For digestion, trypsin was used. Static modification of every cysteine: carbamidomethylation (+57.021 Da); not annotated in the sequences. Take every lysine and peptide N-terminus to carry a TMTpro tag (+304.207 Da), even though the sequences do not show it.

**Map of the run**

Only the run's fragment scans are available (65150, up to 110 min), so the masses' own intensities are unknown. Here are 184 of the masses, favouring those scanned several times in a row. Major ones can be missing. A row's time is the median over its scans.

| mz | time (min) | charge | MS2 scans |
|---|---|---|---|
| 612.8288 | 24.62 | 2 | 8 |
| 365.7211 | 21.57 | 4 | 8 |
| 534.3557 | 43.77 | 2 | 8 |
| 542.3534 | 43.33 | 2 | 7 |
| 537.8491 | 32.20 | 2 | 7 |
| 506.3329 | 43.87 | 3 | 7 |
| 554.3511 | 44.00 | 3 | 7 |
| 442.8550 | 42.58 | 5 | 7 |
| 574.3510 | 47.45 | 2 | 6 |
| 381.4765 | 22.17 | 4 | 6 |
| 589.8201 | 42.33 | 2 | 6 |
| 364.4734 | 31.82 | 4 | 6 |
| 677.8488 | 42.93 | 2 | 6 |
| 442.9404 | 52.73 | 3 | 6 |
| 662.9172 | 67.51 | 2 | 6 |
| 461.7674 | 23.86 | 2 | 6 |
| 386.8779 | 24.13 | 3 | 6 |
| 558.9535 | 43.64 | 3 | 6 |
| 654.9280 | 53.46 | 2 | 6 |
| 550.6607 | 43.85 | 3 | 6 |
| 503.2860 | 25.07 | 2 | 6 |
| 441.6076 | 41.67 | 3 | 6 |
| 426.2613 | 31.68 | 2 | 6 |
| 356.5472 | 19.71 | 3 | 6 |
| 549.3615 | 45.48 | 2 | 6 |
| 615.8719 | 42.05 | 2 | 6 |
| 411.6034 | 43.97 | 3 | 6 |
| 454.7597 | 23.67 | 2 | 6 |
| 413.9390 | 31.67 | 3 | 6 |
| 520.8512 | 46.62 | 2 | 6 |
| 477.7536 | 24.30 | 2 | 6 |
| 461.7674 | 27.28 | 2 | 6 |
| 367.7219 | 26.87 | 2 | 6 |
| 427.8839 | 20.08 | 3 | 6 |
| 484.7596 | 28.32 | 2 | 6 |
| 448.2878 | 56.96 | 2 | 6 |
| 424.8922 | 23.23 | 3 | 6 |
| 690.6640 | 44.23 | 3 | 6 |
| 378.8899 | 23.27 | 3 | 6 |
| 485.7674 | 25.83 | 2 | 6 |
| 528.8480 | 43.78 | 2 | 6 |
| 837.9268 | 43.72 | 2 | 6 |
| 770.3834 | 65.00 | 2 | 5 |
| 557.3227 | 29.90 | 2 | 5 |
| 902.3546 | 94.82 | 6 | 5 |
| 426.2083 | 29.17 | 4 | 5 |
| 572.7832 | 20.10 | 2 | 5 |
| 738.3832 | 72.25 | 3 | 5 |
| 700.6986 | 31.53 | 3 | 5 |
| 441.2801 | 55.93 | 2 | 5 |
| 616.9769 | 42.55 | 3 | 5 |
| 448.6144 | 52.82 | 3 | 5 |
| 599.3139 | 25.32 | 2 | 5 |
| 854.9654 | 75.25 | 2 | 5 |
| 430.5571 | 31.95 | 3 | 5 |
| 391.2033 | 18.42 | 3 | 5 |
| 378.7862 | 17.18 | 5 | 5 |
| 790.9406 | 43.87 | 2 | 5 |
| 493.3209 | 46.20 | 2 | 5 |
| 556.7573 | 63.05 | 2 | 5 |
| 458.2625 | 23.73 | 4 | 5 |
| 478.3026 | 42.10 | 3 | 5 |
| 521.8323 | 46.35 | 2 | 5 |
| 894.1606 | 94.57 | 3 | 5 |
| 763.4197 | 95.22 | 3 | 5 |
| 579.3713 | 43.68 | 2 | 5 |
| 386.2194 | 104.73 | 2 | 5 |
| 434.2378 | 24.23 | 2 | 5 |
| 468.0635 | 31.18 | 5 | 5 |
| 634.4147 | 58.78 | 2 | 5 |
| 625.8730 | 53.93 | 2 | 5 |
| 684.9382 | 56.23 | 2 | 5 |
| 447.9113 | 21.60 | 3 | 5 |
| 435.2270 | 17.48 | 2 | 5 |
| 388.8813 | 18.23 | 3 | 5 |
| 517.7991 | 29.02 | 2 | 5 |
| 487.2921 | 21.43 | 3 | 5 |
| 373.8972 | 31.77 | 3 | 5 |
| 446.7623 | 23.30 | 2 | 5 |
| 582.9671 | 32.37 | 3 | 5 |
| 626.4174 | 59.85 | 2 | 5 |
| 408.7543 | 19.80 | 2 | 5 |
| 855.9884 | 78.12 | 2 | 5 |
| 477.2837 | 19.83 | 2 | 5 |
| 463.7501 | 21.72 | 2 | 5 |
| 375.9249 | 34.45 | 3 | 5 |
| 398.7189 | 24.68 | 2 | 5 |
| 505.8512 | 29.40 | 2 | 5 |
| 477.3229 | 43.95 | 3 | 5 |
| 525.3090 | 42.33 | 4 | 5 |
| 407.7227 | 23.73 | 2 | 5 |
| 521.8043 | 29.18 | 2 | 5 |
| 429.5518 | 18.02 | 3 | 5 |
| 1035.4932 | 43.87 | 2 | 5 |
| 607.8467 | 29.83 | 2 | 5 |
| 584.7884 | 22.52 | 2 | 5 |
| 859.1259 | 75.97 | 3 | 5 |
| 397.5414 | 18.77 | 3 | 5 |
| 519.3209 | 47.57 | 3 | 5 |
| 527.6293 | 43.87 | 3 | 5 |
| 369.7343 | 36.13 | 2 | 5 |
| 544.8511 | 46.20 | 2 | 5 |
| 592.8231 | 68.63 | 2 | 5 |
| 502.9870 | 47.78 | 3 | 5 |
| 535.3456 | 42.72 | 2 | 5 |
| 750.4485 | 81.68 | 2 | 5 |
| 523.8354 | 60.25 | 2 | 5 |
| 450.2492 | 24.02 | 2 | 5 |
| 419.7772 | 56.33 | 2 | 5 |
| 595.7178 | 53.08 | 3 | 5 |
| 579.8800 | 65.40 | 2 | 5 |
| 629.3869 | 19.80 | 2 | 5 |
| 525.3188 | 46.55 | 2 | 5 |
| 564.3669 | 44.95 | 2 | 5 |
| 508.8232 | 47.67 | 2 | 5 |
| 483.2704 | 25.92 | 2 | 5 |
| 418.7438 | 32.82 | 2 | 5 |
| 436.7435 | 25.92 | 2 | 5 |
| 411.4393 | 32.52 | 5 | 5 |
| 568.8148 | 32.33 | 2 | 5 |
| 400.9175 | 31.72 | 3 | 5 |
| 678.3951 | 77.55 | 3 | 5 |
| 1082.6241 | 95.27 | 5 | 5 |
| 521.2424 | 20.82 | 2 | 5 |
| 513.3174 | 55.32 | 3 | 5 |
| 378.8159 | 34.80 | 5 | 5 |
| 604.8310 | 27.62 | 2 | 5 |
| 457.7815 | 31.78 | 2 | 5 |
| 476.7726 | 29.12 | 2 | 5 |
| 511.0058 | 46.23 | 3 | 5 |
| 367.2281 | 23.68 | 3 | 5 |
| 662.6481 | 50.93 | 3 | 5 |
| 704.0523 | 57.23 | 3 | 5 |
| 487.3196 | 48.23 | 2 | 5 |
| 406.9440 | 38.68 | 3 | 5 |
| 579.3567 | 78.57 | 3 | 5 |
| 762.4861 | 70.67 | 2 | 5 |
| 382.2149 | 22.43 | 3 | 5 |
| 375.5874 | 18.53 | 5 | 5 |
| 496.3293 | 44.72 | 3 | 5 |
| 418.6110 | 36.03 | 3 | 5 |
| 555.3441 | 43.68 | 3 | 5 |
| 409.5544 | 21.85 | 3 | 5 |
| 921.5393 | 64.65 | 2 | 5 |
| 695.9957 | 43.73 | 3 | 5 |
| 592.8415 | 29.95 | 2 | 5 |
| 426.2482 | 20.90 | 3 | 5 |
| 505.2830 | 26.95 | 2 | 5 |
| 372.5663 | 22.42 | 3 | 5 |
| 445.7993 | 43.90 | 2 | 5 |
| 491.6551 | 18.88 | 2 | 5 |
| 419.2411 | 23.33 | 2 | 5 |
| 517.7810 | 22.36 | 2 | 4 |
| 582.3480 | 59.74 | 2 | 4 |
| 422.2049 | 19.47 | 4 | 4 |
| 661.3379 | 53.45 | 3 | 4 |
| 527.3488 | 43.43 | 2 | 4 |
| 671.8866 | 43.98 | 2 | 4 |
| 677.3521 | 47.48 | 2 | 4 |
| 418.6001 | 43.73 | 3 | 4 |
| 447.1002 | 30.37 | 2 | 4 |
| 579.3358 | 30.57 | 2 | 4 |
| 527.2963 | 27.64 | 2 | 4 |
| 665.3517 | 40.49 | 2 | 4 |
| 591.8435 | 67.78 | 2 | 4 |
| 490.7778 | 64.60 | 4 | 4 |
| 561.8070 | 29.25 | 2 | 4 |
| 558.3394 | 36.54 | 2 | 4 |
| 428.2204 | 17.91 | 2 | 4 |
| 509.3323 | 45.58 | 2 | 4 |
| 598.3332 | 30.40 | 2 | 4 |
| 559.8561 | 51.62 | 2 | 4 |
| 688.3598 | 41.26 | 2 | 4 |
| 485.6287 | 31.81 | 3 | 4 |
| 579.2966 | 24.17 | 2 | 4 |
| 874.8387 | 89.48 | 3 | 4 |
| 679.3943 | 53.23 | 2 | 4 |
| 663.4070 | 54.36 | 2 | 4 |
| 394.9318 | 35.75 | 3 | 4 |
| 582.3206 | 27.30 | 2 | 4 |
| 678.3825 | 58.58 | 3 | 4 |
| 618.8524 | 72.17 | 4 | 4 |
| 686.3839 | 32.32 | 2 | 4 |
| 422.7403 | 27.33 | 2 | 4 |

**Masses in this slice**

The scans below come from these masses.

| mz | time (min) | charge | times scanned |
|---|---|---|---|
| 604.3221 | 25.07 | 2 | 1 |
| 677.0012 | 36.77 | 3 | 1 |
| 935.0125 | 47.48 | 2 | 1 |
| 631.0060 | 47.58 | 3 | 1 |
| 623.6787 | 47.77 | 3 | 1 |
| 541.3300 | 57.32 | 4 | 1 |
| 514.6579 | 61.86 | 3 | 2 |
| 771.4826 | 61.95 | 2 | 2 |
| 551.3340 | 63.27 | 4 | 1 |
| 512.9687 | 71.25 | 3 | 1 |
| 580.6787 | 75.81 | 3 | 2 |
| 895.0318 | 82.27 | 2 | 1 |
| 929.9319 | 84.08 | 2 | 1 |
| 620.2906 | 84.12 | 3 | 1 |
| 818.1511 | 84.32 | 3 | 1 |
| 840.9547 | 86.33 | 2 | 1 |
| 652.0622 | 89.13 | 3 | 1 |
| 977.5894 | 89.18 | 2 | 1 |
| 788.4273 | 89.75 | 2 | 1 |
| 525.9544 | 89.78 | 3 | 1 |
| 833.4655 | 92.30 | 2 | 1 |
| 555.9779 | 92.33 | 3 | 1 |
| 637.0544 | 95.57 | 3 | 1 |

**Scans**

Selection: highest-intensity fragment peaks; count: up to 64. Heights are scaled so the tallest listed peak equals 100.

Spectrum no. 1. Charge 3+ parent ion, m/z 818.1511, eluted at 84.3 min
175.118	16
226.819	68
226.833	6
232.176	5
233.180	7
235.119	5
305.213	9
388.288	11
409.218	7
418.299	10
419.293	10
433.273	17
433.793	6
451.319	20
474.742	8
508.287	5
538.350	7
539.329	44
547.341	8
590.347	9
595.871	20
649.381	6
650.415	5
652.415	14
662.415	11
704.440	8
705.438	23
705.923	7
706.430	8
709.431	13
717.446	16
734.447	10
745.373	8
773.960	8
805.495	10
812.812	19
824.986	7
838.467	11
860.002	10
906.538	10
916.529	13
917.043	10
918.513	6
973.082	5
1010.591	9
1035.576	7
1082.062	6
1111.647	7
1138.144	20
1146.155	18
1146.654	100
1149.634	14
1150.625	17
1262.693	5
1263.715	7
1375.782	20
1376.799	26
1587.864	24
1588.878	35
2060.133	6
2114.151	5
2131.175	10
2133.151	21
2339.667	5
First choice: QKPDLLNETALLVYAR
Probability correct: 99%
What each peak is: 175.118 [y1] | 409.218 [y3] | 508.287 [y4] | 734.447 [y6] | 805.495 [y7] | 906.538 [y8] | 1035.576 [y9] | 1149.634 [y10] | 1262.693 [y11] | 1375.782 [y12] | 1587.864 [y14] | 1010.591 [y15^2+] | 433.273 [b1] | 539.329 [b4^2+] | 595.871 [b5^2+] | 652.415 [b6^2+] | 709.431 [b7^2+] | 773.960 [b8^2+] | 860.002 [b10^2+] | 916.529 [b11^2+] | 973.082 [b12^2+] | 305.213 [cleaved tag] | 1588.878 [y14 isotope]

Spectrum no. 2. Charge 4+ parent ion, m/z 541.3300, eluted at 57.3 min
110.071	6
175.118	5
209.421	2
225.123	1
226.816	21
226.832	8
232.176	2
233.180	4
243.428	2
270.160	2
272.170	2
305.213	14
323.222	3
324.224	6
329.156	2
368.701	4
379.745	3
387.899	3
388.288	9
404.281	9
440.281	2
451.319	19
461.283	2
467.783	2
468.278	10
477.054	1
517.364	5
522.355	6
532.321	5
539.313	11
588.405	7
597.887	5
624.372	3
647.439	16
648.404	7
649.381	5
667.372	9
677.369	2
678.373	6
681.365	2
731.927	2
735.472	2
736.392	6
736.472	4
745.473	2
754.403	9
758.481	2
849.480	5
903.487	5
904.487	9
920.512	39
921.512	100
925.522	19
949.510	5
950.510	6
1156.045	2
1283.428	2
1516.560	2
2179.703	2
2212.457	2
First choice: YAQSLTDKPVK
Probability correct: 99%
What each peak is: 451.319 [y1] | 647.439 [y3] | 324.224 [y3^2+] | 597.887 [y5^2+] | 468.278 [b1] | 539.313 [b2] | 667.372 [b3] | 754.403 [b4] | 736.392 [b4-H2O] | 849.480 [b5-H2O] | 440.281 [a1] | 649.381 [int(TDK)] | 305.213 [cleaved tag]

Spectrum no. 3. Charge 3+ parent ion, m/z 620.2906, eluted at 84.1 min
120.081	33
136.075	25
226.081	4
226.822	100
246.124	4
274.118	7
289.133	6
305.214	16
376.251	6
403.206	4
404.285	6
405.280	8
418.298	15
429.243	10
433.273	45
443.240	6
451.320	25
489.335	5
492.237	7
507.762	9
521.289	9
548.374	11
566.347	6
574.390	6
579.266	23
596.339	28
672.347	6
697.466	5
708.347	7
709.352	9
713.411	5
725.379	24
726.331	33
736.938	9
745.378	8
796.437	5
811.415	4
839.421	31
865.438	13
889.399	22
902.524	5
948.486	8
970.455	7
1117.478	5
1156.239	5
First choice: QYENMYFSWMR
Probability correct: 99%
What each peak is: 492.237 [y3] | 579.266 [y4] | 726.331 [y5] | 889.399 [y6] | 433.273 [b1] | 596.339 [b2] | 725.379 [b3] | 839.421 [b4] | 970.455 [b5] | 289.133 [y2-NH3] | 1117.478 [y8-NH3] | 708.347 [b3-NH3] | 405.280 [a1] | 246.124 [int(SW-CO)] | 274.118 [int(SW)] | 120.081 [imm(F)] | 136.075 [imm(Y)] | 305.214 [cleaved tag]

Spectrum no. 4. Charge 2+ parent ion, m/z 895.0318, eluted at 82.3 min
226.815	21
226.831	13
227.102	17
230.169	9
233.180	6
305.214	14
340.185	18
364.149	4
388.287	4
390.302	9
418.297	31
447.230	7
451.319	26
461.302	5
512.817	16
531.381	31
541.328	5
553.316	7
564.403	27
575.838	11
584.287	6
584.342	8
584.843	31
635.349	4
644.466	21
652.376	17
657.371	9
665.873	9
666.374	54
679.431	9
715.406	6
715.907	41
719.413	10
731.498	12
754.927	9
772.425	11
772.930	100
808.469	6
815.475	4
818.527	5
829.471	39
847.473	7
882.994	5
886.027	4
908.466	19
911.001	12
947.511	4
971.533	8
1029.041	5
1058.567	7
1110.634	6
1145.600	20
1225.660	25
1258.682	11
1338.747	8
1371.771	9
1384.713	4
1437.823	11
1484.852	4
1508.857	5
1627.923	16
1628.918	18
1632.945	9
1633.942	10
First choice: LLISSYEDIK
Probability correct: 99%
What each peak is: 451.319 [y1] | 564.403 [y2] | 679.431 [y3] | 808.469 [y4] | 971.533 [y5] | 1058.567 [y6] | 1145.600 [y7] | 1258.682 [y8] | 1371.771 [y9] | 418.297 [b1] | 531.381 [b2] | 644.466 [b3] | 731.498 [b4] | 818.527 [b5] | 1110.634 [b7] | 1225.660 [b8] | 1338.747 [b9] | 390.302 [a1] | 886.027 [precursor-H2O^2+] | 305.214 [cleaved tag]
Likely also present: KTADGSYVNLYPELLAAYEAGQAPKPNIHGNTR (5+, m/z 895.09): 447.230 [y4] | 584.287 [y5] | 908.466 [y8] | 1437.823 [y10] | 1508.857 [y11]

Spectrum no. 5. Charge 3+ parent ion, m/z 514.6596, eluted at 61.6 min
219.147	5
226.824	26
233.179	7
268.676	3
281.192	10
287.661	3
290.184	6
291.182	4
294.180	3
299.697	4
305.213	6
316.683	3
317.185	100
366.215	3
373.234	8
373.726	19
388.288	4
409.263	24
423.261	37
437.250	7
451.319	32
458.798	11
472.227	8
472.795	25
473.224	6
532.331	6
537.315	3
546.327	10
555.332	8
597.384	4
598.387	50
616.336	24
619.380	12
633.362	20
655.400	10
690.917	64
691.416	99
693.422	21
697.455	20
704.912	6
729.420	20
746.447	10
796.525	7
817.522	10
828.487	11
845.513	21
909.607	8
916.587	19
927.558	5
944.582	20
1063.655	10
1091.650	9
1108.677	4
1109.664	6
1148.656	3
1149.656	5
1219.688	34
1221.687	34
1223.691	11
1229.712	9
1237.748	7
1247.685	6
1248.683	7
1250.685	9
First choice: RGDIVVFK
Probability correct: 99%
What each peak is: 451.319 [y1] | 598.387 [y2] | 299.697 [y2^2+] | 697.455 [y3] | 796.525 [y4] | 909.607 [y5] | 633.362 [b3] | 317.185 [b3^2+] | 746.447 [b4] | 373.726 [b4^2+] | 845.513 [b5] | 423.261 [b5^2+] | 944.582 [b6] | 472.795 [b6^2+] | 1091.650 [b7] | 546.327 [b7^2+] | 291.182 [y2-NH3^2+] | 532.331 [y7-H2O^2+] | 616.336 [b3-NH3] | 729.420 [b4-NH3] | 828.487 [b5-NH3] | 927.558 [b6-NH3] | 817.522 [a5] | 916.587 [a6] | 1063.655 [a7] | 305.213 [cleaved tag]

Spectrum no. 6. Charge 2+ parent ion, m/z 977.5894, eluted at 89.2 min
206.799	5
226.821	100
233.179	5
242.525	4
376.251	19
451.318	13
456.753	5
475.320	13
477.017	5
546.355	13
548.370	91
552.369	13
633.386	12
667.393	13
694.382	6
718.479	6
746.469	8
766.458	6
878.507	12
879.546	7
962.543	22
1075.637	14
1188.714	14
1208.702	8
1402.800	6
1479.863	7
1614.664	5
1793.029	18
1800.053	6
First choice: AVASLTDLLVDTK
Probability correct: 99%
What each peak is: 451.318 [y1] | 552.369 [y2] | 667.393 [y3] | 766.458 [y4] | 879.546 [y5] | 1208.702 [y8] | 1479.863 [y11] | 376.251 [b1] | 475.320 [b2] | 546.355 [b3] | 633.386 [b4] | 746.469 [b5] | 962.543 [b7] | 1075.637 [b8] | 1188.714 [b9] | 1402.800 [b11] | 718.479 [a5]

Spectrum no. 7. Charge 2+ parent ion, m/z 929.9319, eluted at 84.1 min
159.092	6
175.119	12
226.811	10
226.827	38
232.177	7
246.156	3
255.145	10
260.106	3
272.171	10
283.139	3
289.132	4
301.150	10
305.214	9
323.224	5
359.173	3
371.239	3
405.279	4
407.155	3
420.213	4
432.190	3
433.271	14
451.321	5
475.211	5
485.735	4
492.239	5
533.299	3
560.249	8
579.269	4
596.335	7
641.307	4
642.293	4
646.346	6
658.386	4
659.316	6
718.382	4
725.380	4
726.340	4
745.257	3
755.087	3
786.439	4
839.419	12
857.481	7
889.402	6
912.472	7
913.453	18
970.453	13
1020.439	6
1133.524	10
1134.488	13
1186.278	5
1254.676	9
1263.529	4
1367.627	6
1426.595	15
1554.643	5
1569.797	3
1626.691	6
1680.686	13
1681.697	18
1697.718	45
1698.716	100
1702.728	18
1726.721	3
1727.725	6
Same neutral mass as scan 3, in a different charge state and at about the same time. Recurring here: scan 3's b2, b3, b4, b5, y3, y4, y5 and y6.
First choice: QYENMYFSWMR
Probability correct: 99%
What each peak is: 175.119 [y1] | 492.239 [y3] | 579.269 [y4] | 726.340 [y5] | 889.402 [y6] | 1020.439 [y7] | 1134.488 [y8] | 1263.529 [y9] | 1426.595 [y10] | 433.271 [b1] | 596.335 [b2] | 725.380 [b3] | 839.419 [b4] | 970.453 [b5] | 1133.524 [b6] | 1367.627 [b8] | 289.132 [y2-NH3] | 475.211 [y3-NH3] | 405.279 [a1] | 407.155 [int(YEN)] | 159.092 [imm(W)] | 305.214 [cleaved tag]

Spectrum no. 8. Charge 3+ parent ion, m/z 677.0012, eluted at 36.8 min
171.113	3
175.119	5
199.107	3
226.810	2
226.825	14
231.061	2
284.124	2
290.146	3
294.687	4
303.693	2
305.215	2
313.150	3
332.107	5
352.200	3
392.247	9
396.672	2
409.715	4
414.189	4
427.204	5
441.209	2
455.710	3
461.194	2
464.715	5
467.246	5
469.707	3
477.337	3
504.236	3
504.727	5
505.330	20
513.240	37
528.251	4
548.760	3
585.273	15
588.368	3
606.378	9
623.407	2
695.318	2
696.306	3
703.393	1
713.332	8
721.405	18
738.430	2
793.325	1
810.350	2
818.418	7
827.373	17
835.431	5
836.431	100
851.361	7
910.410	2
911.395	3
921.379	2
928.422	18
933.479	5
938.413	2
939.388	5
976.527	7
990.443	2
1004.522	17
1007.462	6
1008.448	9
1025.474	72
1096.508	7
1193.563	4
First choice: SLTDDPAPTNQGTHDR
Probability correct: 99%
What each peak is: 175.119 [y1] | 290.146 [y2] | 427.204 [y3] | 528.251 [y4] | 585.273 [y5] | 713.332 [y6] | 827.373 [y7] | 414.189 [y7^2+] | 928.422 [y8] | 464.715 [y8^2+] | 1025.474 [y9] | 513.240 [y9^2+] | 1096.508 [y10] | 548.760 [y10^2+] | 1193.563 [y11] | 392.247 [b1] | 505.330 [b2] | 606.378 [b3] | 721.405 [b4] | 836.431 [b5] | 933.479 [b6] | 1004.522 [b7] | 695.318 [y6-H2O] | 696.306 [y6-NH3] | 810.350 [y7-NH3] | 910.410 [y8-H2O] | 911.395 [y8-NH3] | 455.710 [y8-H2O^2+] | 1007.462 [y9-H2O] | 1008.448 [y9-NH3] | 504.236 [y9-H2O^2+] | 504.727 [y9-NH3^2+] | 588.368 [b3-H2O] | 703.393 [b4-H2O] | 818.418 [b5-H2O] | 477.337 [a2] | 976.527 [a7] | 171.113 [int(PT-CO)] | 199.107 [int(PT)] | 231.061 [int(DD)] | 284.124 [int(DPA)] | 313.150 [int(PTN)] | 332.107 [int(TDD)] | 441.209 [int(PTNQ)] | 305.215 [cleaved tag]

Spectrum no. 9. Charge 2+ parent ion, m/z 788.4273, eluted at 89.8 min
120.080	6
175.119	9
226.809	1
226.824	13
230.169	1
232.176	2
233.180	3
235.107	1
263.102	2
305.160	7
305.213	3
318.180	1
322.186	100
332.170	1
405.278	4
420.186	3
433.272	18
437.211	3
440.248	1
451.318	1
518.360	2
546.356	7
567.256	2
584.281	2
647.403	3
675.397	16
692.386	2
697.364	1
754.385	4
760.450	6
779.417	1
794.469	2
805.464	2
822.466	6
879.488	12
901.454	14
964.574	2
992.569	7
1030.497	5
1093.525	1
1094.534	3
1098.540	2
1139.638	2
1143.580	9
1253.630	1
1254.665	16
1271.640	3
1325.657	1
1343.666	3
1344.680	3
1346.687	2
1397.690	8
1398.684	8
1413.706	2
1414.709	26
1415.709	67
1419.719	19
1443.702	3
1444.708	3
First choice: QLEFGLFDFR
Probability correct: 99%
What each peak is: 175.119 [y1] | 322.186 [y2] | 437.211 [y3] | 584.281 [y4] | 697.364 [y5] | 754.385 [y6] | 901.454 [y7] | 1030.497 [y8] | 1143.580 [y9] | 433.272 [b1] | 546.356 [b2] | 675.397 [b3] | 822.466 [b4] | 879.488 [b5] | 992.569 [b6] | 1139.638 [b7] | 1254.665 [b8] | 305.160 [y2-NH3] | 420.186 [y3-NH3] | 567.256 [y4-NH3] | 405.278 [a1] | 518.360 [a2] | 647.403 [a3] | 794.469 [a4] | 964.574 [a6] | 779.417 [precursor-H2O^2+] | 235.107 [int(FD-CO)] | 263.102 [int(FD)] | 318.180 [int(FGL)] | 120.080 [imm(F)] | 305.213 [cleaved tag]

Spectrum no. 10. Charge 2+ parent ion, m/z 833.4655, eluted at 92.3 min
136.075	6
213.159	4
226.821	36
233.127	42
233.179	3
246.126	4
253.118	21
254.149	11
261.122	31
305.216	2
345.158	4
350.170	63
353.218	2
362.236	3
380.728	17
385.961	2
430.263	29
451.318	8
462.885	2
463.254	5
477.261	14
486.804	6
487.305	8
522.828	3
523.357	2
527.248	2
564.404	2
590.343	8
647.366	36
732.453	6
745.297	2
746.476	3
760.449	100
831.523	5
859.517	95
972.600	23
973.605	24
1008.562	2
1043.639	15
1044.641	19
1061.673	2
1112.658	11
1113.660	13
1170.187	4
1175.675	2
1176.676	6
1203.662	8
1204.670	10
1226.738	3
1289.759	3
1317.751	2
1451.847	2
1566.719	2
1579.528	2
First choice: GDLGLVIACLPYA
Probability correct: 99%
What each peak is: 253.118 [y2] | 350.170 [y3] | 463.254 [y4] | 362.236 [b1] | 477.261 [b2] | 590.343 [b3] | 647.366 [b4] | 760.449 [b5] | 859.517 [b6] | 972.600 [b7] | 1043.639 [b8] | 1203.662 [b9] | 732.453 [a5] | 831.523 [a6] | 1175.675 [a9] | 213.159 [int(LV)] | 233.127 [int(PY-CO)] | 261.122 [int(PY)] | 345.158 [int(IAC)] | 136.075 [imm(Y)] | 305.216 [cleaved tag] | 973.605 [b7 isotope] | 1044.641 [b8 isotope] | 1204.670 [b9 isotope]

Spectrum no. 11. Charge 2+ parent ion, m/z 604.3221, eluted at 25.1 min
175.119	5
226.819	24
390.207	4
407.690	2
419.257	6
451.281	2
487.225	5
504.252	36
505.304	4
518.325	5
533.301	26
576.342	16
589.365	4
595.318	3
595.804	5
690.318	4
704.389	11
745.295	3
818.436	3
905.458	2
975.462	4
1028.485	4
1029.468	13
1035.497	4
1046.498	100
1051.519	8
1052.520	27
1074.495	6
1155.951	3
First choice: NVADNSGAR
Probability correct: 99%
What each peak is: 175.119 [y1] | 390.207 [y4] | 504.252 [y5] | 690.318 [y7] | 419.257 [b1] | 518.325 [b2] | 589.365 [b3] | 704.389 [b4] | 818.436 [b5] | 905.458 [b6] | 487.225 [y5-NH3] | 595.318 [precursor-H2O^2+] | 595.804 [precursor-NH3^2+]

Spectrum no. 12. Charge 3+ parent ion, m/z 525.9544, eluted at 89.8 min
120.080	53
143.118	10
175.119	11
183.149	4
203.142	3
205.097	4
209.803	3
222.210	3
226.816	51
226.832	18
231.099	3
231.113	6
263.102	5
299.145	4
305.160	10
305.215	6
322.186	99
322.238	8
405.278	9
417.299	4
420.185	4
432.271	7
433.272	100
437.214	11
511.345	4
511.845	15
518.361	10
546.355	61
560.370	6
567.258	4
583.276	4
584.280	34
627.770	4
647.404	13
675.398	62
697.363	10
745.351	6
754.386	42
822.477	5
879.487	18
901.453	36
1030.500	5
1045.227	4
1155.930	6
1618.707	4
The same neutral mass as scan 9, in a different charge state and at about the same time. Recurring here: that scan's y1, y2, y3, y4, y5, y6, y7 and y8.
First choice: QLEFGLFDFR
Probability correct: 99%
What each peak is: 175.119 [y1] | 322.186 [y2] | 437.214 [y3] | 584.280 [y4] | 697.363 [y5] | 754.386 [y6] | 901.453 [y7] | 1030.500 [y8] | 433.272 [b1] | 546.355 [b2] | 675.398 [b3] | 879.487 [b5] | 305.160 [y2-NH3] | 420.185 [y3-NH3] | 567.258 [y4-NH3] | 405.278 [a1] | 518.361 [a2] | 647.404 [a3] | 205.097 [int(FG)] | 263.102 [int(FD)] | 120.080 [imm(F)] | 305.215 [cleaved tag]

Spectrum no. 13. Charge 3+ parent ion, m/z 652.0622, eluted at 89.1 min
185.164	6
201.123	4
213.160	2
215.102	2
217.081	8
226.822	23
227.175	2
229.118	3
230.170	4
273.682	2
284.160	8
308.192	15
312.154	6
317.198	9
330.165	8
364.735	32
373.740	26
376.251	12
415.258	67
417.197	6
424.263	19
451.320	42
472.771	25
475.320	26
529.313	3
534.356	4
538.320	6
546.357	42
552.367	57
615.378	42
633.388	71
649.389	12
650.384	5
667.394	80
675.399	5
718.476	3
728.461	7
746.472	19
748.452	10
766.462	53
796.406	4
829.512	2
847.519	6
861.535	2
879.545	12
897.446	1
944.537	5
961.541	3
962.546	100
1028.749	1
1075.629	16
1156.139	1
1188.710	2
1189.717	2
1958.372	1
Same neutral mass as scan 6, at another charge and at about the same time. Shared peaks include that scan's b7, b8, b9, y1, y2, y3, y4 and y5.
First choice: AVASLTDLLVDTK
Probability correct: 99%
What each peak is: 451.320 [y1] | 552.367 [y2] | 667.394 [y3] | 766.462 [y4] | 879.545 [y5] | 376.251 [b1] | 475.320 [b2] | 546.357 [b3] | 633.388 [b4] | 746.472 [b5] | 847.519 [b6] | 962.546 [b7] | 1075.629 [b8] | 1188.710 [b9] | 534.356 [y2-H2O] | 649.389 [y3-H2O] | 748.452 [y4-H2O] | 861.535 [y5-H2O] | 615.378 [b4-H2O] | 728.461 [b5-H2O] | 829.512 [b6-H2O] | 944.537 [b7-H2O] | 718.476 [a5] | 185.164 [int(LV-CO)] | 201.123 [int(SL)] | 213.160 [int(LV)] | 215.102 [int(VD)] | 217.081 [int(TD)] | 227.175 [int(LL)] | 229.118 [int(DL)] | 312.154 [int(LTD-H2O)] | 330.165 [int(LTD)] | 417.197 [int(SLTD)] | 1189.717 [b9 isotope]

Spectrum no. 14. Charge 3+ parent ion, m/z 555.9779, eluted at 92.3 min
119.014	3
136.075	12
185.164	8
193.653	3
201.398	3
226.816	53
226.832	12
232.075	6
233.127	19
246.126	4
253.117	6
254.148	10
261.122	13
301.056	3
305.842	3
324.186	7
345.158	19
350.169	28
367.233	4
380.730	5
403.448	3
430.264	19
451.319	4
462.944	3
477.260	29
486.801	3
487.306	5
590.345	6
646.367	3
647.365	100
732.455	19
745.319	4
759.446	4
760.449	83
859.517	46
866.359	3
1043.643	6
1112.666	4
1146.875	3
Same neutral mass as scan 10, in a different charge state and at about the same time. Recurring here: scan 10's b2, b3, b4, b5, b6, b8, y2 and y3.
First choice: GDLGLVIACLPYA
Probability correct: 99%
What each peak is: 253.117 [y2] | 350.169 [y3] | 477.260 [b2] | 590.345 [b3] | 647.365 [b4] | 760.449 [b5] | 859.517 [b6] | 1043.643 [b8] | 732.455 [a5] | 232.075 [int(AC)] | 233.127 [int(PY-CO)] | 261.122 [int(PY)] | 345.158 [int(IAC)] | 136.075 [imm(Y)]

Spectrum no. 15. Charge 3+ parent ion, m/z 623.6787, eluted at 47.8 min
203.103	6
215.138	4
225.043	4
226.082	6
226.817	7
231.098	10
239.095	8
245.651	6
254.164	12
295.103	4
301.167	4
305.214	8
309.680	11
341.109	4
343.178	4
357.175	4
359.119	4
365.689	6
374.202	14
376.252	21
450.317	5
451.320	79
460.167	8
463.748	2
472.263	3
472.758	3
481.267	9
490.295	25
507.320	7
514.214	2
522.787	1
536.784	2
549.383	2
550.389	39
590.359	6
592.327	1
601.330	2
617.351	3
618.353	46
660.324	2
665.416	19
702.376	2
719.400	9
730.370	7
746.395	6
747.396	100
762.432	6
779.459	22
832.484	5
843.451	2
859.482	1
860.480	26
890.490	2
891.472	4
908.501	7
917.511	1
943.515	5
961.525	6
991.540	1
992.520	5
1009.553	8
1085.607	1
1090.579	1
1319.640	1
First choice: ANQEITENDVK
Probability correct: 99%
What each peak is: 451.320 [y1] | 550.389 [y2] | 665.416 [y3] | 779.459 [y4] | 908.501 [y5] | 1009.553 [y6] | 376.252 [b1] | 490.295 [b2] | 618.353 [b3] | 747.396 [b4] | 860.480 [b5] | 961.525 [b6] | 1090.579 [b7] | 1319.640 [b9] | 762.432 [y4-NH3] | 890.490 [y5-H2O] | 891.472 [y5-NH3] | 991.540 [y6-H2O] | 992.520 [y6-NH3] | 601.330 [b3-NH3] | 730.370 [b4-NH3] | 843.451 [b5-NH3] | 943.515 [b6-H2O] | 590.359 [a3] | 719.400 [a4] | 832.484 [a5] | 203.103 [int(TE-CO)] | 215.138 [int(IT)] | 231.098 [int(TE)] | 341.109 [int(END-H2O)] | 359.119 [int(END)] | 460.167 [int(TEND)] | 305.214 [cleaved tag]

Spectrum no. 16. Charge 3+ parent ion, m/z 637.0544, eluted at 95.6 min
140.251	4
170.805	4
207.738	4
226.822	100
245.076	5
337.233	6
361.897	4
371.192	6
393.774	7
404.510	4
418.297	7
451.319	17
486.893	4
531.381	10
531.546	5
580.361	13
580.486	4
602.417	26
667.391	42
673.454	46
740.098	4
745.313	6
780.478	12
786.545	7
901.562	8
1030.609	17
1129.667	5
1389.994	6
First choice: LLAALDEVISEK
Probability correct: 99%
What each peak is: 451.319 [y1] | 580.361 [y2] | 667.391 [y3] | 780.478 [y4] | 418.297 [b1] | 531.381 [b2] | 602.417 [b3] | 673.454 [b4] | 786.545 [b5] | 901.562 [b6] | 1030.609 [b7] | 1129.667 [b8] | 245.076 [int(DE)] | 371.192 [int(AALD)]

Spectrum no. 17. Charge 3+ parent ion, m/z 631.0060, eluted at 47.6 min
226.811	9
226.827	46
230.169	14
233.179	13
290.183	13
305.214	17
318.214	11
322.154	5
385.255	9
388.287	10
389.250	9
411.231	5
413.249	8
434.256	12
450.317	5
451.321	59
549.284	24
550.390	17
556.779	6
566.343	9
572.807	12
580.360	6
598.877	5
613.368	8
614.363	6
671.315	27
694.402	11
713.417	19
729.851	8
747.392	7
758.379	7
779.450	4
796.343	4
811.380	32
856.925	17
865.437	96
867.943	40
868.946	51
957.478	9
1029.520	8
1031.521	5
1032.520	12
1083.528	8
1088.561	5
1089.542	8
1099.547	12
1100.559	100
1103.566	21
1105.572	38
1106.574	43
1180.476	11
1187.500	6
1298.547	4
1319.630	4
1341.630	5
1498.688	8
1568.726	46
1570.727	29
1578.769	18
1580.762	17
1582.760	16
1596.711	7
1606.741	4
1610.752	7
First choice: ANQEITENDVK with a sodium ion in place of a proton (+21.982 Da); the site is not settled
Probability correct: 40%
What each peak is: 451.321 [y1] | 550.390 [y2] | 779.450 [y4] | 1031.521 [y6] | 572.807 [y7^2+] | 758.379 [y10^2+] | 747.392 [b4] | 1341.630 [b9] | 305.214 [cleaved tag]

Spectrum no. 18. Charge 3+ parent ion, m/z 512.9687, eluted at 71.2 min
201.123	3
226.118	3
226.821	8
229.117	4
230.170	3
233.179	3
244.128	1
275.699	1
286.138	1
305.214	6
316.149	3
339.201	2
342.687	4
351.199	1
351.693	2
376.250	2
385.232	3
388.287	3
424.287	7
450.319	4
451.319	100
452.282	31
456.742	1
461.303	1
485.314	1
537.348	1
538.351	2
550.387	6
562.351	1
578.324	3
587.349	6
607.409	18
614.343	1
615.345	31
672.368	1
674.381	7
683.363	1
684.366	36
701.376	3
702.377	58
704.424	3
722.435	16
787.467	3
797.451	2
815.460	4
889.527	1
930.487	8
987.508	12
First choice: FYSIDGVK
Probability correct: 99%
What each peak is: 451.319 [y1] | 550.387 [y2] | 275.699 [y2^2+] | 607.409 [y3] | 722.435 [y4] | 452.282 [b1] | 615.345 [b2] | 702.377 [b3] | 815.460 [b4] | 930.487 [b5] | 987.508 [b6] | 704.424 [y4-H2O] | 684.366 [b3-H2O] | 797.451 [b4-H2O] | 424.287 [a1] | 587.349 [a2] | 674.381 [a3] | 787.467 [a4] | 201.123 [int(SI)] | 229.117 [int(ID)] | 286.138 [int(IDG)] | 316.149 [int(SID)] | 305.214 [cleaved tag]

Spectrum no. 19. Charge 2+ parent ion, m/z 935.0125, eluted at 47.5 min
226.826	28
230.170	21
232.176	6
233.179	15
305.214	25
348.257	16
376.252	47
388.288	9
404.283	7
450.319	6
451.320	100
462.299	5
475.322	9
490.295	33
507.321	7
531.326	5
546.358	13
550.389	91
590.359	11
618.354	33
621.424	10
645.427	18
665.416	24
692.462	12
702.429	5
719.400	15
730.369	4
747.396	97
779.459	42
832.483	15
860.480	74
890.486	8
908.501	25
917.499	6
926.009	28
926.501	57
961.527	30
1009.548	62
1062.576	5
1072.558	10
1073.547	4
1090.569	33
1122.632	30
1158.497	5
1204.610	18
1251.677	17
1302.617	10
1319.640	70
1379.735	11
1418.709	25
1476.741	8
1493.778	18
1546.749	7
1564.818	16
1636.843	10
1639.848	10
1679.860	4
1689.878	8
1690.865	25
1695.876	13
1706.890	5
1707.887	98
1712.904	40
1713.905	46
The same neutral mass as scan 15, at another charge and at about the same time. Recurring here: that scan's b7, b9, y1, y2, y3, y4, y5 and y6.
First choice: ANQEITENDVK
Probability correct: 99%
What each peak is: 451.320 [y1] | 550.389 [y2] | 665.416 [y3] | 779.459 [y4] | 908.501 [y5] | 1009.548 [y6] | 1122.632 [y7] | 1251.677 [y8] | 1379.735 [y9] | 1493.778 [y10] | 376.252 [b1] | 490.295 [b2] | 618.354 [b3] | 747.396 [b4] | 860.480 [b5] | 961.527 [b6] | 1090.569 [b7] | 1204.610 [b8] | 1319.640 [b9] | 1418.709 [b10] | 890.486 [y5-H2O] | 1476.741 [y10-NH3] | 730.369 [b4-NH3] | 1072.558 [b7-H2O] | 1073.547 [b7-NH3] | 1302.617 [b9-NH3] | 348.257 [a1] | 462.299 [a2] | 590.359 [a3] | 719.400 [a4] | 832.483 [a5] | 1062.576 [a7] | 926.009 [precursor-H2O^2+] | 926.501 [precursor-NH3^2+] | 305.214 [cleaved tag]

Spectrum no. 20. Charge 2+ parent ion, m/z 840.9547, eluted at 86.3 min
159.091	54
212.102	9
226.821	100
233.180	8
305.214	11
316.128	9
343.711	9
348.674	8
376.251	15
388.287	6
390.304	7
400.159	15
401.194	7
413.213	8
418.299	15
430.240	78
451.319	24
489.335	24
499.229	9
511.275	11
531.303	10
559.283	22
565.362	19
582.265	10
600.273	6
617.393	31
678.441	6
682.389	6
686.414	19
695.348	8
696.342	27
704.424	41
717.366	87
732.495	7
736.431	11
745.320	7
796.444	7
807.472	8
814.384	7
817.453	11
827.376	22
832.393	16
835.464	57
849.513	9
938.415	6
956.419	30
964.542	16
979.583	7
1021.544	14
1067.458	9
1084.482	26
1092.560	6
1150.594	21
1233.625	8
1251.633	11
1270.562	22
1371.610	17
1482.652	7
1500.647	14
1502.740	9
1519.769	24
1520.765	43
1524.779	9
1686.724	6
First choice: LGNFIN[+0.9840]GELWGR
Probability correct: 99%
What each peak is: 531.303 [y4] | 717.366 [y6] | 832.393 [y7] | 418.299 [b1] | 736.431 [b4] | 849.513 [b5] | 964.542 [b6] | 401.194 [y3-NH3] | 814.384 [y7-H2O] | 390.304 [a1] | 159.091 [imm(W)] | 305.214 [cleaved tag]

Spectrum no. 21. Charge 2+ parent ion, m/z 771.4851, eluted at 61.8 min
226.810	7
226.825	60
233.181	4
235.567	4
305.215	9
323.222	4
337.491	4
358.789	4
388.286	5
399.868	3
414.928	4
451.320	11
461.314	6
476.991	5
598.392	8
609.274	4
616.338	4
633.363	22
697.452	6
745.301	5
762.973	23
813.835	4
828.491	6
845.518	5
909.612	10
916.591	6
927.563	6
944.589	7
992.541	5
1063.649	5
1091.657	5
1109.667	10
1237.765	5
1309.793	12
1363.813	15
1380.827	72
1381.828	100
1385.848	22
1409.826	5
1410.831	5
The same neutral mass as scan 5, at another charge and at about the same time. The peaks in common include scan 5's b3, b5, b6, b7, y1, y2, y3 and y5.
First choice: RGDIVVFK
Probability correct: 99%
What each peak is: 451.320 [y1] | 598.392 [y2] | 697.452 [y3] | 909.612 [y5] | 461.314 [b1] | 633.363 [b3] | 845.518 [b5] | 944.589 [b6] | 1091.657 [b7] | 1063.649 [y7-H2O] | 616.338 [b3-NH3] | 828.491 [b5-NH3] | 927.563 [b6-NH3] | 916.591 [a6] | 762.973 [precursor-NH3^2+] | 305.215 [cleaved tag]

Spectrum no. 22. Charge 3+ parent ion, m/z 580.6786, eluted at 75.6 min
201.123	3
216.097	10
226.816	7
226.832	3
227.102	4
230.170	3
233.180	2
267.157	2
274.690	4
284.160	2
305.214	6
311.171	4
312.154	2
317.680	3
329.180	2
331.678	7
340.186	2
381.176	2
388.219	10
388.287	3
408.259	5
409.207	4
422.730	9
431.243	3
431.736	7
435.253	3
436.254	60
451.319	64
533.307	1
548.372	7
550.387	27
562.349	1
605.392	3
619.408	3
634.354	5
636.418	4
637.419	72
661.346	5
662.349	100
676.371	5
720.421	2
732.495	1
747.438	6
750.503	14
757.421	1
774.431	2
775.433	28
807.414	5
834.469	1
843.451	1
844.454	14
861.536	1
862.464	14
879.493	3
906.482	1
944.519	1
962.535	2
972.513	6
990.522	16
First choice: MPELSQISVK
Probability correct: 99%
What each peak is: 451.319 [y1] | 550.387 [y2] | 637.419 [y3] | 750.503 [y4] | 436.254 [b1] | 533.307 [b2] | 662.349 [b3] | 775.433 [b4] | 862.464 [b5] | 990.522 [b6] | 619.408 [y3-H2O] | 732.495 [y4-H2O] | 861.536 [y5-NH3] | 757.421 [b4-H2O] | 844.454 [b5-H2O] | 972.513 [b6-H2O] | 408.259 [a1] | 634.354 [a3] | 747.438 [a4] | 834.469 [a5] | 962.535 [a6] | 201.123 [int(LS)] | 216.097 [int(SQ)] | 227.102 [int(PE)] | 311.171 [int(LSQ-H2O)] | 329.180 [int(LSQ)] | 340.186 [int(PEL)] | 305.214 [cleaved tag]

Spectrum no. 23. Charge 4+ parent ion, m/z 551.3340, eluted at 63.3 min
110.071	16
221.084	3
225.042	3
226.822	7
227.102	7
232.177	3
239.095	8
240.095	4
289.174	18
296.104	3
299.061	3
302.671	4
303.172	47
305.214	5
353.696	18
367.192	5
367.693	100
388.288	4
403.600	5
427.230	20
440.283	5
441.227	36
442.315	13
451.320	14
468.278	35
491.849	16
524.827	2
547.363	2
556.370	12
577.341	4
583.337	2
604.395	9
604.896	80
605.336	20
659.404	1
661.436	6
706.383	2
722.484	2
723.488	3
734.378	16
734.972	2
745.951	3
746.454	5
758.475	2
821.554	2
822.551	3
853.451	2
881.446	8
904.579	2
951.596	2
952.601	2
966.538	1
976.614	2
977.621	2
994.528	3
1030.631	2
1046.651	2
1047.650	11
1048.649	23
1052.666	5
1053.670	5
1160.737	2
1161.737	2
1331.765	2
First choice: YHEFLPEVKK
Probability correct: 99%
What each peak is: 451.320 [y1] | 442.315 [y2^2+] | 491.849 [y3^2+] | 556.370 [y4^2+] | 604.896 [y5^2+] | 403.600 [y5^3+] | 661.436 [y6^2+] | 734.972 [y7^2+] | 468.278 [b1] | 605.336 [b2] | 303.172 [b2^2+] | 734.378 [b3] | 367.693 [b3^2+] | 881.446 [b4] | 441.227 [b4^2+] | 994.528 [b5] | 547.363 [y4-H2O^2+] | 440.283 [a1] | 577.341 [a2] | 706.383 [a3] | 853.451 [a4] | 966.538 [a5] | 227.102 [int(PE)] | 758.475 [int(PEVK)] | 110.071 [imm(H)] | 305.214 [cleaved tag]

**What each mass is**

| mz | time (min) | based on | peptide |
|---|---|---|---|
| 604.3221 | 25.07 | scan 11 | NVADNSGAR |
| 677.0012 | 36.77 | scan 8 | SLTDDPAPTNQGTHDR |
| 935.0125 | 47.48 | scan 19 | ANQEITENDVK |
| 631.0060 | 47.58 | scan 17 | ANQEITENDVK, carrying a sodium ion in place of a proton (+21.982 Da) at an undetermined site (only a guess) |
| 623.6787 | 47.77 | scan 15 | ANQEITENDVK |
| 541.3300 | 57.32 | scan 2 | YAQSLTDKPVK |
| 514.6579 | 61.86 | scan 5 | RGDIVVFK |
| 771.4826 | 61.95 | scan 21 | RGDIVVFK |
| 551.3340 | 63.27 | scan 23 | YHEFLPEVKK |
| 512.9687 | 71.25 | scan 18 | FYSIDGVK |
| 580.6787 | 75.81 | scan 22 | MPELSQISVK |
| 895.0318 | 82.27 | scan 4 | LLISSYEDIK |
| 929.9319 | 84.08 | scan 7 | QYENMYFSWMR |
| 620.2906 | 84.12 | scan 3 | QYENMYFSWMR |
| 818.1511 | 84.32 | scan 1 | QKPDLLNETALLVYAR |
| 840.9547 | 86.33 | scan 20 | LGNFIN[+0.9840]GELWGR |
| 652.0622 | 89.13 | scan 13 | AVASLTDLLVDTK |
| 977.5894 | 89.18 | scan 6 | AVASLTDLLVDTK |
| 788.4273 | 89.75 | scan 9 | QLEFGLFDFR |
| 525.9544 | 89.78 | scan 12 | QLEFGLFDFR |
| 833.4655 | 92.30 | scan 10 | GDLGLVIACLPYA |
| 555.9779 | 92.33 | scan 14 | GDLGLVIACLPYA |
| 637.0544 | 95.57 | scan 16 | LLAALDEVISEK |